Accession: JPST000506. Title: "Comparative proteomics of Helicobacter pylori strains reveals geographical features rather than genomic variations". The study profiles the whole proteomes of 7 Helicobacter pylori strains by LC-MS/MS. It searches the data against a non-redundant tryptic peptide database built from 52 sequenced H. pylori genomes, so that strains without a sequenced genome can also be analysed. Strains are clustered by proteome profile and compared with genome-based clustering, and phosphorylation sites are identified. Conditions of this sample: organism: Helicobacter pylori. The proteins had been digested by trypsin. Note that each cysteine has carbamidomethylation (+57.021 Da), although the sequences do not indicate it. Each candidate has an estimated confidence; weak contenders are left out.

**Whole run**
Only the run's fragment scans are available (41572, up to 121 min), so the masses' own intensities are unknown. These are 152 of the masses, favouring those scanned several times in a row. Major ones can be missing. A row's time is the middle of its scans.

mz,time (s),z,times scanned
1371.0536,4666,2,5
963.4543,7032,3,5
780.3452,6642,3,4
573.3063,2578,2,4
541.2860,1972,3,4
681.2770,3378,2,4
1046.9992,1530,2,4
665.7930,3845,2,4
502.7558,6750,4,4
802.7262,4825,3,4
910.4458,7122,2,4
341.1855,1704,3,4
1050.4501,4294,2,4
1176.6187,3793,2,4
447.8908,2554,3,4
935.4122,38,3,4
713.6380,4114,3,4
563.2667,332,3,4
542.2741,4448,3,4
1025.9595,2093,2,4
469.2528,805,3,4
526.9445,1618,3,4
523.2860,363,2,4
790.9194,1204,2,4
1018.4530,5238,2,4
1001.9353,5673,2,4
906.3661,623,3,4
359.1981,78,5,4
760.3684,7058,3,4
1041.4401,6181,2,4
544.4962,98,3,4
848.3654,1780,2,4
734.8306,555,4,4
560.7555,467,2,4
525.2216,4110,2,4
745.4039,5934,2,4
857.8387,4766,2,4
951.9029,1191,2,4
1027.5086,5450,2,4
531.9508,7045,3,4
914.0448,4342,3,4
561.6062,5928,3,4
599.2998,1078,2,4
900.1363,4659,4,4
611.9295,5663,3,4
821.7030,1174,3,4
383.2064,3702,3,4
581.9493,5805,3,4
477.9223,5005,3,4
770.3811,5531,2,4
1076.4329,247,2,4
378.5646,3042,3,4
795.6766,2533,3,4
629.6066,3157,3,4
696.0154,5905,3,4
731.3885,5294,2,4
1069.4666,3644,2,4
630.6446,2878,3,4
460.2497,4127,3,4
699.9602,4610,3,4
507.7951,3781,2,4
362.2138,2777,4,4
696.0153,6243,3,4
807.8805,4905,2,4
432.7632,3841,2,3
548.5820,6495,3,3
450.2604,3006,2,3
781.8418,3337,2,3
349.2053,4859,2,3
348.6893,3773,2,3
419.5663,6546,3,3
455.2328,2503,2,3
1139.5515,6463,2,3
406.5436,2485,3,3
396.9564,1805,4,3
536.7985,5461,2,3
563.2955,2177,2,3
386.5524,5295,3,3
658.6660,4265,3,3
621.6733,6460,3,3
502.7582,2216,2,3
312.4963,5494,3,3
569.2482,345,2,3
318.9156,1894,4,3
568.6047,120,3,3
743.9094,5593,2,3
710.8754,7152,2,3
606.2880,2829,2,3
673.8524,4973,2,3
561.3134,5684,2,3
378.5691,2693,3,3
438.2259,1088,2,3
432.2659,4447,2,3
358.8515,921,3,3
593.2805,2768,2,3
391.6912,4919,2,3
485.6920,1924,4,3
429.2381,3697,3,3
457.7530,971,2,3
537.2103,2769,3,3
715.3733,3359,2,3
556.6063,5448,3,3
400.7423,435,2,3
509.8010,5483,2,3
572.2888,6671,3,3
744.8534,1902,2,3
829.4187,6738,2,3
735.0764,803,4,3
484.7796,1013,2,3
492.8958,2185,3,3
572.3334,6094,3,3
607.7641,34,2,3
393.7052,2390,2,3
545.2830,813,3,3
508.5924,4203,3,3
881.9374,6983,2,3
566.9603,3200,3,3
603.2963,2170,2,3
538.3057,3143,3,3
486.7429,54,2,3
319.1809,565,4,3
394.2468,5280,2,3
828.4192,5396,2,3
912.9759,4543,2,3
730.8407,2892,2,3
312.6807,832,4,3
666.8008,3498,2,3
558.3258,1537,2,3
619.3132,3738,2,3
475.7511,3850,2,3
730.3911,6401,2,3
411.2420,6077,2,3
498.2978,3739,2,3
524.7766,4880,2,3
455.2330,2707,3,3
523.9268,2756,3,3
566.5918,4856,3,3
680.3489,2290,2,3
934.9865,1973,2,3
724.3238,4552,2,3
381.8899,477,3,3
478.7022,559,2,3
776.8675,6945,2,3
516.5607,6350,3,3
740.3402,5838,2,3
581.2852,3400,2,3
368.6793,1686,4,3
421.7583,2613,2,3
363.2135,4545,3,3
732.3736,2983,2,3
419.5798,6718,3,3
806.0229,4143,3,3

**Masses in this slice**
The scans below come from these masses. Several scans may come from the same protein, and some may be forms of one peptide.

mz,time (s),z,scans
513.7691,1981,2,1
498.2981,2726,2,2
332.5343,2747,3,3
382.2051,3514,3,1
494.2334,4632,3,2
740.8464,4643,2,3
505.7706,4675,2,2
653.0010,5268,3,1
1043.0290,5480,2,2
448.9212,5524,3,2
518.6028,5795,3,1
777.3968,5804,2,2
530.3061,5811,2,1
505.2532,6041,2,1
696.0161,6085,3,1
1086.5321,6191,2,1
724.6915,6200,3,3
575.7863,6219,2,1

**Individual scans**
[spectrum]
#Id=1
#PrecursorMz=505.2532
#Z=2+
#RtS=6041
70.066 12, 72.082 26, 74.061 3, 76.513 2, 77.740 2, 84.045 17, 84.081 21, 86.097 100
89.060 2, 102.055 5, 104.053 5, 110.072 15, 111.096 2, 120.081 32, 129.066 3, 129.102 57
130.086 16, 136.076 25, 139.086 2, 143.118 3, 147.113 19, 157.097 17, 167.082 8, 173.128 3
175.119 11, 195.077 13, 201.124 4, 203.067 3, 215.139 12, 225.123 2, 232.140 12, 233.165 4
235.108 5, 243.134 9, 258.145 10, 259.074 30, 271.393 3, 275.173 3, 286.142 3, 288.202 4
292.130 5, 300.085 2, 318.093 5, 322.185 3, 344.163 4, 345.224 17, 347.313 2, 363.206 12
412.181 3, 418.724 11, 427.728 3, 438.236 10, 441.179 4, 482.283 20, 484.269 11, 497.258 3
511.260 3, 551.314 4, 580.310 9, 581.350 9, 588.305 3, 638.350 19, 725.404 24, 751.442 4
Peak assignments: 147.113 [y1 +K]; 275.173 [y2 +Q]; 438.236 [y3 +Y]; 551.314 [y4 +L]; 638.350 [y5 +S]; 751.442 [y6 +I]; 259.074 [b2 +[-17.0265]-QM[+15.9949]]; 129.102 [y1-18]; 130.086 [y1-17]; 258.145 [y2-17]; 195.077 [b2-64]; 441.179 [b4-18]; 84.045 [a1]; 344.163 [a3]; 84.081 [imm(K-17)]; 86.097 [imm(L/I)]; 104.053 [imm(M)]; 136.076 [imm(Y)]
Leading candidate: [-17.0265]-QM[+15.9949]ISLYQK 99%
From: UTP--glucose-1-phosphate uridylyltransferase (galU, A0A0K9MLR4)

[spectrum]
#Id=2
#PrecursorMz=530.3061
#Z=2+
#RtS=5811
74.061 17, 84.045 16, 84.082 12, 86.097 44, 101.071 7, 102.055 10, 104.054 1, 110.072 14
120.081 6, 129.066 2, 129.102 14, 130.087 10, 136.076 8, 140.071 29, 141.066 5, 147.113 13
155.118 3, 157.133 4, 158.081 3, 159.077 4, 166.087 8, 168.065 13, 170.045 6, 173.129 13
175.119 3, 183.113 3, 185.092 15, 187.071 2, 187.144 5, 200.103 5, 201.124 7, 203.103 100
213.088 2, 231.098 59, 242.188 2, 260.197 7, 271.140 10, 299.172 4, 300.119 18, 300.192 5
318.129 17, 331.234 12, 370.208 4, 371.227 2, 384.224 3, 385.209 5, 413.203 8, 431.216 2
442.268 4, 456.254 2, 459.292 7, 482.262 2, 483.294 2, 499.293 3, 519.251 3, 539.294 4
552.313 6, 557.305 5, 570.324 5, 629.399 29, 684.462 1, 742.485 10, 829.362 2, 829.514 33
Peak assignments: 147.113 [y1 +K]; 260.197 [y2 +L]; 331.234 [y3 +A]; 459.292 [y4 +Q]; 629.399 [y6 +VA]; 742.485 [y7 +L]; 829.514 [y8 +S]; 231.098 [b2 +TE]; 318.129 [b3 +S]; 431.216 [b4 +L]; 129.102 [y1-18]; 130.087 [y1-17]; 242.188 [y2-18]; 442.268 [y4-17]; 213.088 [b2-18]; 300.119 [b3-18]; 413.203 [b4-18]; 74.061 [a1]; 203.103 [a2]; 173.129 [internal SL-28]; 183.113 [internal SL-18]; 200.103 [internal AQ]; 201.124 [internal SL]; 271.140 [internal AQA]; 299.172 [internal VAQ]; 300.192 [internal SLV]; 370.208 [internal VAQA]; 371.227 [internal SLVA]; 384.224 [internal AQAL]; 84.045 [imm(E-18)]; 84.082 [imm(K-17)]; 86.097 [imm(L/I)]; 101.071 [imm(Q)]; 102.055 [imm(E)]
Leading candidate: TESLVAQALK 99%
From: DNA-directed RNA polymerase subunit omega (rpoZ, P60325)

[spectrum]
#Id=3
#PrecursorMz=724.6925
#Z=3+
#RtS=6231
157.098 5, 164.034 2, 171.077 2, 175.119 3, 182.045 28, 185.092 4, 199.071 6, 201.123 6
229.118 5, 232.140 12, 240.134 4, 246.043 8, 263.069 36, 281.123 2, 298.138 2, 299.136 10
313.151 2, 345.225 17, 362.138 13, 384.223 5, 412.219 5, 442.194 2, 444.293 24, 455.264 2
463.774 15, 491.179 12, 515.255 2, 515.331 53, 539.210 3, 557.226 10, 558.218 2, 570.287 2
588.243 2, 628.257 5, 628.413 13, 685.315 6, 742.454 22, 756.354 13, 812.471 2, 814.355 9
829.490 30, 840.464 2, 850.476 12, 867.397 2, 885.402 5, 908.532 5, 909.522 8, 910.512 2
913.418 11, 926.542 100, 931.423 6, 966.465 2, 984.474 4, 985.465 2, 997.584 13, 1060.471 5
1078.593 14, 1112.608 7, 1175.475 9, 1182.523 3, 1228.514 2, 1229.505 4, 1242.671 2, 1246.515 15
Peak assignments: 175.119 [y1 +R]; 232.140 [y2 +G]; 345.225 [y3 +I]; 444.293 [y4 +V]; 515.331 [y5 +A]; 628.413 [y6 +L]; 742.454 [y7 +N]; 829.490 [y8 +S]; 926.542 [y9 +P]; 463.774 [y9^2+]; 997.584 [y10 +A]; 1112.608 [y11 +D]; 263.069 [b2 +DM[+15.9949]]; 362.138 [b3 +V]; 491.179 [b4 +E]; 931.423 [b8]; 1060.471 [b9 +E]; 588.243 [b10^2+ +D]; 1246.515 [b11 +A]; 812.471 [y8-17]; 908.532 [y9-18]; 909.522 [y9-17]; 455.264 [y9-17^2+]; 199.071 [b2-64]; 298.138 [b3-64]; 913.418 [b8-18]; 1182.523 [b11-64]; 1228.514 [b11-18]; 1229.505 [b11-17]; 157.098 [internal PS-28]; 185.092 [internal PS]; 201.123 [internal VE-28]; 229.118 [internal VE]; 281.123 [internal PSN-18]; 299.136 [internal PSN]; 313.151 [internal PSQ]; 412.219 [internal PSNL]; 442.194 [internal PSQE]; 628.257 [internal PSQEDA]
Leading candidate: DM[+15.9949]VEKPSQEDAPSNLAVIGR 99%
From: UTP--glucose-1-phosphate uridylyltransferase (galU, A0A0K9MLR4)

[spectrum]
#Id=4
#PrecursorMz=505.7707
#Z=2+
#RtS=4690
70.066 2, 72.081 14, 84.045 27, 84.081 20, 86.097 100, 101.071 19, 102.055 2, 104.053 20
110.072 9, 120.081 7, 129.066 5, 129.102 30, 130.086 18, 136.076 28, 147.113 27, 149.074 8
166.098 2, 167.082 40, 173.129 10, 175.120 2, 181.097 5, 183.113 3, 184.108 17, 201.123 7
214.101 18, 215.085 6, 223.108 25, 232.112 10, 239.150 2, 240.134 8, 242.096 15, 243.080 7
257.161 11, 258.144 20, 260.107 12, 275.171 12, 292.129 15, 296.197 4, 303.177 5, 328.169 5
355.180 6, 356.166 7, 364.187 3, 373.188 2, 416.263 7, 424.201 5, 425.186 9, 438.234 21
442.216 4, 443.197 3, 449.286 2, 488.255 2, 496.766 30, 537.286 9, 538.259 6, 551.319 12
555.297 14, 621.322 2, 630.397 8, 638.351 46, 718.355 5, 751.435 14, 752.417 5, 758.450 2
Compared with scan 1, the neutral mass is about 1.03 Da heavier. The peaks in common include that scan's y1, y2, y3, y4, y5 and y6. Shifted by that mass: scan 1's b2 to 260.107.
Peak assignments: 147.113 [y1 +K]; 275.171 [y2 +Q]; 438.234 [y3 +Y]; 551.319 [y4 +L]; 638.351 [y5 +S]; 751.435 [y6 +I]; 260.107 [b2 +QM]; 373.188 [b3 +I]; 129.102 [y1-18]; 130.086 [y1-17]; 257.161 [y2-18]; 258.144 [y2-17]; 621.322 [y5-17]; 242.096 [b2-18]; 243.080 [b2-17]; 355.180 [b3-18]; 356.166 [b3-17]; 442.216 [b4-18]; 443.197 [b4-17]; 555.297 [b5-18]; 718.355 [b6-18]; 101.071 [a1]; 232.112 [a2]; 496.766 [precursor-18^2+]; 173.129 [internal IS-28]; 183.113 [internal IS-18]; 201.123 [internal IS]; 292.129 [internal YQ]; 364.187 [internal SLY]; 84.045 [imm(Q-17)]; 84.081 [imm(K-17)]; 86.097 [imm(L/I)]; 104.053 [imm(M)]; 136.076 [imm(Y)]
Leading candidate: QMISLYQK 99%
From: UTP--glucose-1-phosphate uridylyltransferase (galU, A0A0K9MLR4)

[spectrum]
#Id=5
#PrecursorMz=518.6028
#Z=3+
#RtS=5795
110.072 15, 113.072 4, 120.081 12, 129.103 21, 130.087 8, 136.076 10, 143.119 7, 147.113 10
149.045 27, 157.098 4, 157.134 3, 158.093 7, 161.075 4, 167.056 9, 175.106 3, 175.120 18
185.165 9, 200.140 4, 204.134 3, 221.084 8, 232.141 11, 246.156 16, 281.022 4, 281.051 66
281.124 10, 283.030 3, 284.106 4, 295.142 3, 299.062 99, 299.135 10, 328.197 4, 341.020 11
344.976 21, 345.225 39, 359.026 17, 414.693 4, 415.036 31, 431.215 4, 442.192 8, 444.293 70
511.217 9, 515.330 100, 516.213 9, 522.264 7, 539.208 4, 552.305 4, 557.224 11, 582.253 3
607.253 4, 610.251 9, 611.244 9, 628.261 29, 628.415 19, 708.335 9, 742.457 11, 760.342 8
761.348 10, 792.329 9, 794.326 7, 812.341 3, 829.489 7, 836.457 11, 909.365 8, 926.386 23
Relative to scan 3, this peptide measures about 618.27 Da lighter. The peaks in common include that scan's y1, y2, y3, y4, y5, y6, y7 and y8. Shifted by that mass: scan 3's b9 to 442.192 (b4 here), b11 to 628.261 (b6 here).
Peak assignments: 175.120 [y1 +R]; 232.141 [y2 +G]; 345.225 [y3 +I]; 444.293 [y4 +V]; 515.330 [y5 +A]; 628.415 [y6 +L]; 742.457 [y7 +N]; 829.489 [y8 +S]; 442.192 [b4]; 557.224 [b5 +D]; 628.261 [b6 +A]; 812.341 [b8 +PS]; 926.386 [b9 +N]; 158.093 [y1-17]; 328.197 [y3-17]; 295.142 [b3-18]; 539.208 [b5-18]; 610.251 [b6-18]; 794.326 [b8-18]; 909.365 [b9-17]; 157.098 [a2]; 281.124 [internal PSN-18]; 299.135 [internal PSN]
Leading candidate: PSQEDAPSNLAVIGR 99%
From: UTP--glucose-1-phosphate uridylyltransferase (galU, A0A0K9MLR4)

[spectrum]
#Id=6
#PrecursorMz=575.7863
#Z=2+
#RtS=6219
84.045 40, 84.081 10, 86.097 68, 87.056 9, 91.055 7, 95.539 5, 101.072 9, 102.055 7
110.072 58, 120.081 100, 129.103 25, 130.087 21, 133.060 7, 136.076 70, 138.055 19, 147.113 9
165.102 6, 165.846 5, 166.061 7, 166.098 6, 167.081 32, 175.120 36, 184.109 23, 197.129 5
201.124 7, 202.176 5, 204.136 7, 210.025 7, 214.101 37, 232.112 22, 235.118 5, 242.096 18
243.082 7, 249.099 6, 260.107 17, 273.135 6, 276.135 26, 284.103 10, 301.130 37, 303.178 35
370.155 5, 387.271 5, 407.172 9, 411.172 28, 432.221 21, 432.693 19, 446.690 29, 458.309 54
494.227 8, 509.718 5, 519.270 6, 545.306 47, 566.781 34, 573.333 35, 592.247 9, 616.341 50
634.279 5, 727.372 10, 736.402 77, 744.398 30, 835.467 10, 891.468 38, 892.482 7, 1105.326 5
Peak assignments: 175.120 [y1 +R]; 303.178 [y2 +Q]; 432.221 [y3 +E]; 545.306 [y4 +L]; 616.341 [y5 +A]; 744.398 [y6 +Q]; 891.468 [y7 +F]; 260.107 [b2 +QM]; 407.172 [b3 +F]; 727.372 [y6-17]; 242.096 [b2-18]; 243.082 [b2-17]; 101.072 [a1]; 232.112 [a2]; 566.781 [precursor-18^2+]; 84.045 [imm(E-18)]; 86.097 [imm(L/I)]; 102.055 [imm(E)]; 120.081 [imm(F)]
Leading candidate: QMFQALEQR 99%
From: Large ribosomal subunit protein uL4 (rplD, P56032)

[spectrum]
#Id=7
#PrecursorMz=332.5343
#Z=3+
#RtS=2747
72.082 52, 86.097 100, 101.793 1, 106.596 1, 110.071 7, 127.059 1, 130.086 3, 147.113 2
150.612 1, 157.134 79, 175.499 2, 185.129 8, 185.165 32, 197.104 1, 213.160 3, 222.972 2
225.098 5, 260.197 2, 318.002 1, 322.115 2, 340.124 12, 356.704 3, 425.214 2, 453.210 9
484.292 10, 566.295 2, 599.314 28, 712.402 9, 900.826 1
Peak assignments: 147.113 [y1 +K]; 260.197 [y2 +L]; 484.292 [y4 +SH]; 599.314 [y5 +D]; 712.402 [y6 +L]; 356.704 [y6^2+]; 185.129 [b2 +AI]; 130.086 [y1-17]; 157.134 [a2]; 185.165 [internal IV-28]; 197.104 [internal SH-28]; 213.160 [internal IV]; 225.098 [internal SH]; 322.115 [internal DSH-18]; 340.124 [internal DSH]; 453.210 [internal LDSH]; 72.082 [imm(V)]; 86.097 [imm(L/I)]; 110.071 [imm(H)]
Leading candidate: AIVLDSHLK 99%
From: Large ribosomal subunit protein uL4 (rplD, P56032)

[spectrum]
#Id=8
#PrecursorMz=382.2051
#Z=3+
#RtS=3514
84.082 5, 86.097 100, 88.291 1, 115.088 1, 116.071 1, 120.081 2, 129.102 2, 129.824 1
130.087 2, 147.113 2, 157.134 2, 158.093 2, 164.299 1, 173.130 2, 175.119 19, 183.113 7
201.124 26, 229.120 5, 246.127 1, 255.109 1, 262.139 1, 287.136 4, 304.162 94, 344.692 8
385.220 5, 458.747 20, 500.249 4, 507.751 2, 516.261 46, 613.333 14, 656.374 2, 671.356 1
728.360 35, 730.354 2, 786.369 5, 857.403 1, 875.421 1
Peak assignments: 175.119 [y1 +R]; 304.162 [y2 +E]; 344.692 [y5^2+ +RID]; 458.747 [y7^2+ +ID]; 516.261 [y8^2+ +D]; 229.120 [b2 +ID]; 613.333 [b5 +IDR]; 158.093 [y1-17]; 287.136 [y2-17]; 671.356 [y5-17]; 507.751 [y8-17^2+]; 201.124 [a2]; 385.220 [internal IDR]; 500.249 [internal DIDR]; 86.097 [imm(L/I)]
Leading candidate: IDIDRIDER 85%
From: DNA-directed RNA polymerase subunit omega (rpoZ, P60325)

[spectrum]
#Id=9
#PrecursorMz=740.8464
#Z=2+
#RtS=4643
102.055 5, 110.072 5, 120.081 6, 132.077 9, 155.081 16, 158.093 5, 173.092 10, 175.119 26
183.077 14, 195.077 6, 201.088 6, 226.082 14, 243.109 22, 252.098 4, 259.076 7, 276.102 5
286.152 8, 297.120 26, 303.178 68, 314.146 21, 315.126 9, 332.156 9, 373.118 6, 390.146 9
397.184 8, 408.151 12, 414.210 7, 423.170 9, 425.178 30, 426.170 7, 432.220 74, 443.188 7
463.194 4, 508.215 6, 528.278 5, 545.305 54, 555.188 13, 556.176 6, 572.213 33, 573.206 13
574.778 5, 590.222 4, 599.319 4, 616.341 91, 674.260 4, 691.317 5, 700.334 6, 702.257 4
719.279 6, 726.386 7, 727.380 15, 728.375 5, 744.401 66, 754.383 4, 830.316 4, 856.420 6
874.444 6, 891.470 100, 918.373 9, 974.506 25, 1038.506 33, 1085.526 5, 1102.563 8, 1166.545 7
Relative to scan 6, the neutral mass is about 330.12 Da heavier. The peaks in common include that scan's y1, y2, y3, y4, y5, y6 and y7. Shifted by that mass: that scan's b2 to 590.222 (b5 here).
Peak assignments: 175.119 [y1 +R]; 303.178 [y2 +Q]; 432.220 [y3 +E]; 545.305 [y4 +L]; 616.341 [y5 +A]; 744.401 [y6 +Q]; 891.470 [y7 +F]; 1038.506 [y8 +M[+15.9949]]; 201.088 [b2 +EA]; 315.126 [b3 +N]; 443.188 [b4 +Q]; 590.222 [b5 +M[+15.9949]]; 158.093 [y1-17]; 286.152 [y2-17]; 414.210 [y3-18]; 528.278 [y4-17]; 599.319 [y5-17]; 726.386 [y6-18]; 727.380 [y6-17]; 874.444 [y7-17]; 974.506 [y8-64]; 1102.563 [y9-64]; 574.778 [y9-18^2+]; 183.077 [b2-18]; 297.120 [b3-18]; 425.178 [b4-18]; 572.213 [b5-18]; 719.279 [b6-18]; 918.373 [b8-18]; 102.055 [a1]; 173.092 [a2]; 243.109 [internal NQ]; 276.102 [internal QM[+15.9949]]; 314.146 [internal ANQ]; 390.146 [internal NQM[+15.9949]]; 423.170 [internal QM[+15.9949]F]; 120.081 [imm(F)]
Leading candidate: EANQM[+15.9949]FQALEQR 99%
From: Large ribosomal subunit protein uL4 (rplD, P56032)

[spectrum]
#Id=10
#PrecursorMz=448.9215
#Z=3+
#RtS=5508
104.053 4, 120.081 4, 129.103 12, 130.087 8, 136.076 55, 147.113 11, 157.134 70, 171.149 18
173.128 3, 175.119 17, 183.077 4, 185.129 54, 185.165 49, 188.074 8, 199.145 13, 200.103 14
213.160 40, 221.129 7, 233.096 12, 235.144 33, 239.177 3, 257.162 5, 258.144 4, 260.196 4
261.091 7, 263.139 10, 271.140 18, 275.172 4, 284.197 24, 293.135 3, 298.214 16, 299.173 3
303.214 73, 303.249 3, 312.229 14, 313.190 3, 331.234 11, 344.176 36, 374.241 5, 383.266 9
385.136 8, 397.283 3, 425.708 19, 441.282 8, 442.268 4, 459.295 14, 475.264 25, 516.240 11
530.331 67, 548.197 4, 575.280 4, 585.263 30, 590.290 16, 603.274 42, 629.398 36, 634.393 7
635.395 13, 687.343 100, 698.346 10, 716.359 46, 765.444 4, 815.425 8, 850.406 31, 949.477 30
Relative to scan 2, the neutral mass is about 285.15 Da heavier. Recurring here: that scan's y1, y2, y3, y4 and y6. Moved by the same mass: that scan's b2 to 516.240 (b4 here), b3 to 603.274 (b5 here), b4 to 716.359 (b6 here).
Peak assignments: 147.113 [y1 +K]; 260.196 [y2 +L]; 331.234 [y3 +A]; 459.295 [y4 +Q]; 530.331 [y5 +A]; 629.398 [y6 +V]; 516.240 [b4]; 603.274 [b5 +S]; 716.359 [b6 +L]; 815.425 [b7 +V]; 129.103 [y1-18]; 130.087 [y1-17]; 441.282 [y4-18]; 442.268 [y4-17]; 585.263 [b5-18]; 293.135 [b5-18^2+]; 698.346 [b6-18]; 575.280 [a5]; 271.140 [internal AQA]; 284.197 [internal LVA]; 299.173 [internal VAQ]
Leading candidate: ERTESLVAQALK 99%
From: DNA-directed RNA polymerase subunit omega (rpoZ, P60325)
Further peaks fit a co-eluting peptide: IALVVYPDGDKR, 3+, precursor 449.25. Ions: 175.119 [y1]; 185.129 [b2]; 298.214 [b3]; 303.214 [y2]; 397.283 [b4]; 475.264 [y4]; 590.290 [y5]; 687.343 [y6]; 850.406 [y7]; 949.477 [y8]

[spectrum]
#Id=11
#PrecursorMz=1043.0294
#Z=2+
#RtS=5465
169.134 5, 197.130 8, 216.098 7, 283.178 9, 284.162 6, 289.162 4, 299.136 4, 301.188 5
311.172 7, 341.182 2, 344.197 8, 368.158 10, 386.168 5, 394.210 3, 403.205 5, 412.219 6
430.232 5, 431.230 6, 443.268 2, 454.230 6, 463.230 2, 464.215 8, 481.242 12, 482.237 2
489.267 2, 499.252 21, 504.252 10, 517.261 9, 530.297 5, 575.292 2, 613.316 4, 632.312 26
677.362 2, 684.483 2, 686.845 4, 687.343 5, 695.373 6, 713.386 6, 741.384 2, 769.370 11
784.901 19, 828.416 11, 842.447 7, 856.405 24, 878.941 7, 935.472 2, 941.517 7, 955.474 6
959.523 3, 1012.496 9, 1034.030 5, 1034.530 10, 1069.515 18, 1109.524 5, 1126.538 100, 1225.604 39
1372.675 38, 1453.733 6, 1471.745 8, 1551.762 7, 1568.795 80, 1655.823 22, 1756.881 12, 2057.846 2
Peak assignments: 289.162 [y2 +NR]; 403.205 [y3 +N]; 504.252 [y4 +T]; 575.292 [y5 +A]; 632.312 [y6 +G]; 769.370 [y7 +H]; 856.405 [y8 +S]; 955.474 [y9 +V]; 1012.496 [y10 +G]; 1069.515 [y11 +G]; 1126.538 [y12 +G]; 1225.604 [y13 +V]; 1372.675 [y14 +F]; 686.845 [y14^2+]; 1471.745 [y15 +V]; 1568.795 [y16 +P]; 784.901 [y16^2+]; 1655.823 [y17 +S]; 828.416 [y17^2+]; 1756.881 [y18 +T]; 878.941 [y18^2+]; 935.472 [y19^2+ +I]; 216.098 [b3 +AGS]; 430.232 [b5 +IT]; 517.261 [b6 +S]; 713.386 [b8 +PV]; 959.523 [b10 +FV]; 1453.733 [b16]; 1109.524 [y12-17]; 1551.762 [y16-17]; 311.172 [b4-18]; 412.219 [b5-18]; 499.252 [b6-18]; 695.373 [b8-18]; 842.447 [b9-18]; 941.517 [b10-18]; 489.267 [a6]; 1034.030 [precursor-18^2+]; 169.134 [internal PV-28]; 197.130 [internal PV]; 284.162 [internal SPV]; 344.197 [internal PVF]; 431.230 [internal SPVF]; 443.268 [internal PVFV]; 687.343 [y14^2+ M+1]; 1034.530 [precursor-18^2+ M+1]
Leading candidate: AGSITSPVFVGGGVSHGATNNR 99%
From: Large ribosomal subunit protein uL4 (rplD, P56032)

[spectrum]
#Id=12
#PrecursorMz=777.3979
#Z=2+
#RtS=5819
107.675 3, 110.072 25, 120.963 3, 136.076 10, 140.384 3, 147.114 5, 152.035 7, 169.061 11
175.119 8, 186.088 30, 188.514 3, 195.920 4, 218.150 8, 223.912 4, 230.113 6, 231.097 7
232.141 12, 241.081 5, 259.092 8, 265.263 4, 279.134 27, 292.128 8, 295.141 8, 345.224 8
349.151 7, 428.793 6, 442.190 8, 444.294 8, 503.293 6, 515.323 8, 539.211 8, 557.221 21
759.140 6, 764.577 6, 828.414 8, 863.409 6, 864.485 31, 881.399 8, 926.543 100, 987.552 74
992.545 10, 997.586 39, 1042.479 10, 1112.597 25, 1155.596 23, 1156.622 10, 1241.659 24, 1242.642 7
The same neutral mass as scan 5, at another charge and at about the same time. Shared peaks include scan 5's b4, b5, y1, y2, y3, y4 and y5.
Peak assignments: 175.119 [y1 +R]; 232.141 [y2 +G]; 345.224 [y3 +I]; 444.294 [y4 +V]; 515.323 [y5 +A]; 926.543 [y9]; 997.586 [y10 +A]; 1112.597 [y11 +D]; 1241.659 [y12 +E]; 442.190 [b4]; 557.221 [b5 +D]; 295.141 [b3-18]; 539.211 [b5-18]
Leading candidate: PSQEDAPSNLAVIGR 99%
From: UTP--glucose-1-phosphate uridylyltransferase (galU, A0A0K9MLR4)

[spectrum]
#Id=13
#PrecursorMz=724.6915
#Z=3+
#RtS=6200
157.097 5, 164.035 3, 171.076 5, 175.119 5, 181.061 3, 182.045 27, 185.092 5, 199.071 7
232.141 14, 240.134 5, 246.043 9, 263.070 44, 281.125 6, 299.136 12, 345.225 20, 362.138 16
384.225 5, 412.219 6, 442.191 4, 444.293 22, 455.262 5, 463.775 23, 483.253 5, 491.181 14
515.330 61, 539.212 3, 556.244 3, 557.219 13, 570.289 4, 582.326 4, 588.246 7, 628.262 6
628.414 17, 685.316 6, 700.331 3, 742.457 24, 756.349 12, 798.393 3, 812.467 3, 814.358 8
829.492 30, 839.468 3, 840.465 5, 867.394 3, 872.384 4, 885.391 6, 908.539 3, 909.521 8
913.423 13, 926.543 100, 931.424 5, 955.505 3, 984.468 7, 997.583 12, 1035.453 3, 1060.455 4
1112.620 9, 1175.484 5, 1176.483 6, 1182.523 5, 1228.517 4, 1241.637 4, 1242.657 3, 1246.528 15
The same precursor as scan 3. Shared peaks include that scan's y4, y5, y6, y7, y8, y9, y9^2+ and y10.
Peak assignments: 175.119 [y1 +R]; 232.141 [y2 +G]; 345.225 [y3 +I]; 444.293 [y4 +V]; 515.330 [y5 +A]; 628.414 [y6 +L]; 742.457 [y7 +N]; 829.492 [y8 +S]; 926.543 [y9 +P]; 463.775 [y9^2+]; 997.583 [y10 +A]; 955.505 [y18^2+]; 263.070 [b2 +DM[+15.9949]]; 362.138 [b3 +V]; 491.181 [b4 +E]; 931.424 [b8]; 1060.455 [b9 +E]; 1175.484 [b10 +D]; 588.246 [b10^2+]; 1246.528 [b11 +A]; 812.467 [y8-17]; 908.539 [y9-18]; 909.521 [y9-17]; 455.262 [y9-17^2+]; 199.071 [b2-64]; 1182.523 [b11-64]; 1228.517 [b11-18]; 157.097 [internal PS-28]; 185.092 [internal PS]; 281.125 [internal PSN-18]; 299.136 [internal PSN]; 412.219 [internal PSNL]; 442.191 [internal PSQE]; 483.253 [internal PSNLA]; 557.219 [internal PSQED]; 582.326 [internal PSNLAV]; 628.262 [internal PSQEDA]; 1176.483 [b10 M+1]
Leading candidate: DM[+15.9949]VEKPSQEDAPSNLAVIGR 99%
From: UTP--glucose-1-phosphate uridylyltransferase (galU, A0A0K9MLR4)

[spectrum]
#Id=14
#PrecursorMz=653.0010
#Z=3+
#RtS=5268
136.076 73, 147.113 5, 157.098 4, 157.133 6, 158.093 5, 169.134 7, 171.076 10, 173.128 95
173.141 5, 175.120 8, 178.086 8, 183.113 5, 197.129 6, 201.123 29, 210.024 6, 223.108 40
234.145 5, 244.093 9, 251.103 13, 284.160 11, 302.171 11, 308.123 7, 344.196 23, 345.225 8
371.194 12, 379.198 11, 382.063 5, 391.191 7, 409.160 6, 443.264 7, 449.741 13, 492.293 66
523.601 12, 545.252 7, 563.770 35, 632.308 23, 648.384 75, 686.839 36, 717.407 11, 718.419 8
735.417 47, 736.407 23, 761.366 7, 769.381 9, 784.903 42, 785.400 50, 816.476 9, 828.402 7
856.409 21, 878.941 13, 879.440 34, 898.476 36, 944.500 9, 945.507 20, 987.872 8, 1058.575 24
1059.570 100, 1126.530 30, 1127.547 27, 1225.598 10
Relative to scan 11, the neutral mass is about 128.06 Da lighter. Shared peaks include scan 11's y7, y8, y12, y13, y14^2+, y16^2+, y17^2+ and y18^2+. Moved by the same mass: that scan's b5 to 302.171 (b3 here).
Peak assignments: 175.120 [y1 +R]; 632.308 [y6]; 769.381 [y7 +H]; 856.409 [y8 +S]; 1126.530 [y12]; 563.770 [y12^2+]; 1225.598 [y13 +V]; 686.839 [y14^2+ +F]; 784.903 [y16^2+ +PV]; 828.402 [y17^2+ +S]; 878.941 [y18^2+ +T]; 201.123 [b2 +SI]; 302.171 [b3 +T]; 945.507 [b10]; 158.093 [y1-17]; 183.113 [b2-18]; 284.160 [b3-18]; 371.194 [b4-18]; 173.128 [a2]; 344.196 [internal PVF]; 443.264 [internal PVFV]; 785.400 [y16^2+ M+1]
Leading candidate: SITSPVFVGGGVSHGATNNR 99%
From: Large ribosomal subunit protein uL4 (rplD, P56032)

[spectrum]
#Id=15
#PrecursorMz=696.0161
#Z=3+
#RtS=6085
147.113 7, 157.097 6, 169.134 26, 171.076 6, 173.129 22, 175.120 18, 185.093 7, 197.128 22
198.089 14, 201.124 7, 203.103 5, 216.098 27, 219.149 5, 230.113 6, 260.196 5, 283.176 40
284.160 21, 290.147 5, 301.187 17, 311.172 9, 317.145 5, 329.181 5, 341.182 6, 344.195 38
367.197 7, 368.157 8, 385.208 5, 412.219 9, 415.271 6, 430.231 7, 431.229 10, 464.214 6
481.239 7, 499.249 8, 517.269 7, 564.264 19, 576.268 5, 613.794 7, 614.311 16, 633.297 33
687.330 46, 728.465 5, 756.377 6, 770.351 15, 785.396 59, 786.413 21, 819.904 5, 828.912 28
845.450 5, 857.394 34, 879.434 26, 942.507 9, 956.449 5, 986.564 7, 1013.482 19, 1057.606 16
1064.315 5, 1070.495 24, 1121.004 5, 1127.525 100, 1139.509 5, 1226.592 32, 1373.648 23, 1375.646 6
Relative to scan 11, this peptide measures about 0.98 Da heavier. Recurring here: scan 11's b3, b5 and b6. Shifted by that mass: scan 11's y2 to 290.147, y5 to 576.268, y6 to 633.297, y7 to 770.351, y8 to 857.394.
Peak assignments: 175.120 [y1 +R]; 290.147 [y2 +N[+0.9840]]; 576.268 [y5 +ATN]; 633.297 [y6 +G]; 317.145 [y6^2+]; 770.351 [y7 +H]; 857.394 [y8 +S]; 956.449 [y9 +V]; 1013.482 [y10 +G]; 1070.495 [y11 +G]; 1127.525 [y12 +G]; 564.264 [y12^2+]; 1226.592 [y13 +V]; 613.794 [y13^2+]; 1373.648 [y14 +F]; 687.330 [y14^2+]; 785.396 [y16^2+ +PV]; 828.912 [y17^2+ +S]; 879.434 [y18^2+ +T]; 216.098 [b3 +AGS]; 329.181 [b4 +I]; 430.231 [b5 +T]; 517.269 [b6 +S]; 614.311 [b7 +P]; 819.904 [y17-18^2+]; 198.089 [b3-18]; 311.172 [b4-18]; 412.219 [b5-18]; 499.249 [b6-18]; 301.187 [a4]; 157.097 [internal VG]; 169.134 [internal PV-28]; 173.129 [internal SI-28]; 185.093 [internal SP]; 197.128 [internal PV]; 201.124 [internal SI]; 230.113 [internal GAT]; 284.160 [internal SPV]; 344.195 [internal PVF]; 385.208 [internal TSPV]; 431.229 [internal SPVF]
Leading candidate: AGSITSPVFVGGGVSHGATNN[+0.9840]R 95%
From: Large ribosomal subunit protein uL4 (rplD, P56032)

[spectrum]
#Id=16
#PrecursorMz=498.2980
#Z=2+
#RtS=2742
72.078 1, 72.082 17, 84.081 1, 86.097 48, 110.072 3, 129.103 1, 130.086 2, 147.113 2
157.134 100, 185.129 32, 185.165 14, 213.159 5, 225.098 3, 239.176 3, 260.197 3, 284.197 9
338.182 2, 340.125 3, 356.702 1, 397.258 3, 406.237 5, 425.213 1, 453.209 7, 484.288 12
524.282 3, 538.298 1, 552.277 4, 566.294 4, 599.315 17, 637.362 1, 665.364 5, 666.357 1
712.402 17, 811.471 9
The same neutral mass as scan 7, at another charge and at about the same time. The peaks in common include scan 7's b2, y1, y2, y4, y5, y6 and y6^2+.
Peak assignments: 147.113 [y1 +K]; 260.197 [y2 +L]; 397.258 [y3 +H]; 484.288 [y4 +S]; 599.315 [y5 +D]; 712.402 [y6 +L]; 356.702 [y6^2+]; 811.471 [y7 +V]; 406.237 [y7^2+]; 185.129 [b2 +AI]; 284.197 [b3 +V]; 129.103 [y1-18]; 130.086 [y1-17]; 157.134 [a2]; 185.165 [internal IV-28]; 213.159 [internal IV]; 225.098 [internal SH]; 338.182 [internal SHL]; 340.125 [internal DSH]; 453.209 [internal LDSH]; 72.082 [imm(V)]; 84.081 [imm(K-17)]; 86.097 [imm(L/I)]; 110.072 [imm(H)]
Leading candidate: AIVLDSHLK 99%
From: Large ribosomal subunit protein uL4 (rplD, P56032)

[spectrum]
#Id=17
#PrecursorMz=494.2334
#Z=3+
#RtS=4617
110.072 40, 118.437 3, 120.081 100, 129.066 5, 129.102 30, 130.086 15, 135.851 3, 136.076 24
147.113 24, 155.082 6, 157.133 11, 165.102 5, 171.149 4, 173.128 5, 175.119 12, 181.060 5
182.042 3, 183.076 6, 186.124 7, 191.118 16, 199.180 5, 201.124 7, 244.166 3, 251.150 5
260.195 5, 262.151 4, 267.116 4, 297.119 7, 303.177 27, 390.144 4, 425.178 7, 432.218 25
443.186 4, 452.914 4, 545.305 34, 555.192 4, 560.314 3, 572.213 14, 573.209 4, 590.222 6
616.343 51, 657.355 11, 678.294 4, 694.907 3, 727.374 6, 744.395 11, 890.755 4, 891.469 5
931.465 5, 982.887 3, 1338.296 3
The same neutral mass as scan 9, at another charge and at about the same time. Shared peaks include that scan's b5, y1, y2, y3, y4, y5, y6 and y7.
Peak assignments: 175.119 [y1 +R]; 303.177 [y2 +Q]; 432.218 [y3 +E]; 545.305 [y4 +L]; 616.343 [y5 +A]; 744.395 [y6 +Q]; 891.469 [y7 +F]; 443.186 [b4]; 590.222 [b5 +M[+15.9949]]; 727.374 [y6-17]; 183.076 [b2-18]; 297.119 [b3-18]; 425.178 [b4-18]; 572.213 [b5-18]; 390.144 [internal NQM[+15.9949]]; 120.081 [imm(F)]
Leading candidate: EANQM[+15.9949]FQALEQR 99%
From: Large ribosomal subunit protein uL4 (rplD, P56032)

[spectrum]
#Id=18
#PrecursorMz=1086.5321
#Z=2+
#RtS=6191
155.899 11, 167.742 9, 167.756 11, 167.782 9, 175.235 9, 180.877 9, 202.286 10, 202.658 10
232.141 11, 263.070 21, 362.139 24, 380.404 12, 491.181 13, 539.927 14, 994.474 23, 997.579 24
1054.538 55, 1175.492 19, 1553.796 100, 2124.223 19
Same neutral mass as scan 13, at another charge and at about the same time. Shared peaks include scan 13's b2, b3, b4, b10, y2 and y10.
Peak assignments: 232.141 [y2 +GR]; 997.579 [y10]; 1553.796 [y15]; 263.070 [b2 +DM[+15.9949]]; 362.139 [b3 +V]; 491.181 [b4 +E]; 1175.492 [b10]; 1054.538 [precursor-64^2+]
Leading candidate: DM[+15.9949]VEKPSQEDAPSNLAVIGR 90%
From: UTP--glucose-1-phosphate uridylyltransferase (galU, A0A0K9MLR4)

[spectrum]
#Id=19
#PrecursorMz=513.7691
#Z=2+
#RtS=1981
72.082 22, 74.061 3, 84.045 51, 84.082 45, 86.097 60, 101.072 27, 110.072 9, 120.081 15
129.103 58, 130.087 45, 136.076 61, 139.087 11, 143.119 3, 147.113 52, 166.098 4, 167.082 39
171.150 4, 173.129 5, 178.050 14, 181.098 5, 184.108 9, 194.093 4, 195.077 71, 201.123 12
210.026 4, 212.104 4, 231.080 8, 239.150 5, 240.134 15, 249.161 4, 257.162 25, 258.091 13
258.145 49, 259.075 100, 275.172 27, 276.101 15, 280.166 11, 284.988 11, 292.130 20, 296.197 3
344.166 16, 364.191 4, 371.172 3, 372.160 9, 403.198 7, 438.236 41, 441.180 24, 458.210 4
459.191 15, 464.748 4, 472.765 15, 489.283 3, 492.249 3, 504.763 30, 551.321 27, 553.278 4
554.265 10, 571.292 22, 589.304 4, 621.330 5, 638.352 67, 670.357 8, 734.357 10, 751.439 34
Against scan 4, the neutral mass is about 16.00 Da heavier. The peaks in common include scan 4's y1, y2, y3, y4, y5 and y6. Moved by the same mass: that scan's b2 to 276.101.
Peak assignments: 147.113 [y1 +K]; 275.172 [y2 +Q]; 438.236 [y3 +Y]; 551.321 [y4 +L]; 638.352 [y5 +S]; 751.439 [y6 +I]; 276.101 [b2 +QM[+15.9949]]; 589.304 [b5 +ISL]; 129.103 [y1-18]; 130.087 [y1-17]; 257.162 [y2-18]; 258.145 [y2-17]; 621.330 [y5-17]; 212.104 [b2-64]; 258.091 [b2-18]; 259.075 [b2-17]; 371.172 [b3-18]; 372.160 [b3-17]; 458.210 [b4-18]; 459.191 [b4-17]; 571.292 [b5-18]; 734.357 [b6-18]; 101.072 [a1]; 504.763 [precursor-18^2+]; 173.129 [internal IS-28]; 201.123 [internal IS]; 292.130 [internal YQ]; 492.249 [internal SLYQ]; 84.045 [imm(Q-17)]; 84.082 [imm(K-17)]; 86.097 [imm(L/I)]; 136.076 [imm(Y)]
Leading candidate: QM[+15.9949]ISLYQK 99%
From: UTP--glucose-1-phosphate uridylyltransferase (galU, A0A0K9MLR4)

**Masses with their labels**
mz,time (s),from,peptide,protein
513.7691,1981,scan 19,QM[+15.9949]ISLYQK,galU
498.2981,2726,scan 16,AIVLDSHLK,rplD
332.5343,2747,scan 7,AIVLDSHLK,rplD
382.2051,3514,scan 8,IDIDRIDER,rpoZ
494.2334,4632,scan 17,EANQM[+15.9949]FQALEQR,rplD
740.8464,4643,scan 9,EANQM[+15.9949]FQALEQR,rplD
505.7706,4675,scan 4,QMISLYQK,galU
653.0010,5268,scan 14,SITSPVFVGGGVSHGATNNR,rplD
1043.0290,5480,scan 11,AGSITSPVFVGGGVSHGATNNR,rplD
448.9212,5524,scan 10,ERTESLVAQALK,rpoZ
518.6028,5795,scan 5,PSQEDAPSNLAVIGR,galU
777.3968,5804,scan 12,PSQEDAPSNLAVIGR,galU
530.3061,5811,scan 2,TESLVAQALK,rpoZ
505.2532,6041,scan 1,[-17.0265]-QM[+15.9949]ISLYQK,galU
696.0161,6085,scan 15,AGSITSPVFVGGGVSHGATNN[+0.9840]R,rplD
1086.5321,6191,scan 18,DM[+15.9949]VEKPSQEDAPSNLAVIGR,galU
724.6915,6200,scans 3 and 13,DM[+15.9949]VEKPSQEDAPSNLAVIGR,galU
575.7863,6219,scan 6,QMFQALEQR,rplD

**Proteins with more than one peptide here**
- Scans 1, 3, 4, 5, 12, 13, 18 and 19: 3 peptides of UTP--glucose-1-phosphate uridylyltransferase (galU, A0A0K9MLR4). These scans cover residues 144-151 and 187-206 of its 273 residues.
- Scans 2, 8 and 10: 3 peptides of DNA-directed RNA polymerase subunit omega (rpoZ, P60325). These scans cover residues 4-15 and 65-73 of its 74 residues.
- Scans 6, 7, 9, 11, 14, 15, 16 and 17: 5 peptides of Large ribosomal subunit protein uL4 (rplD, P56032). These scans cover residues 4-12, 73-94 and 145-156 of its 215 residues.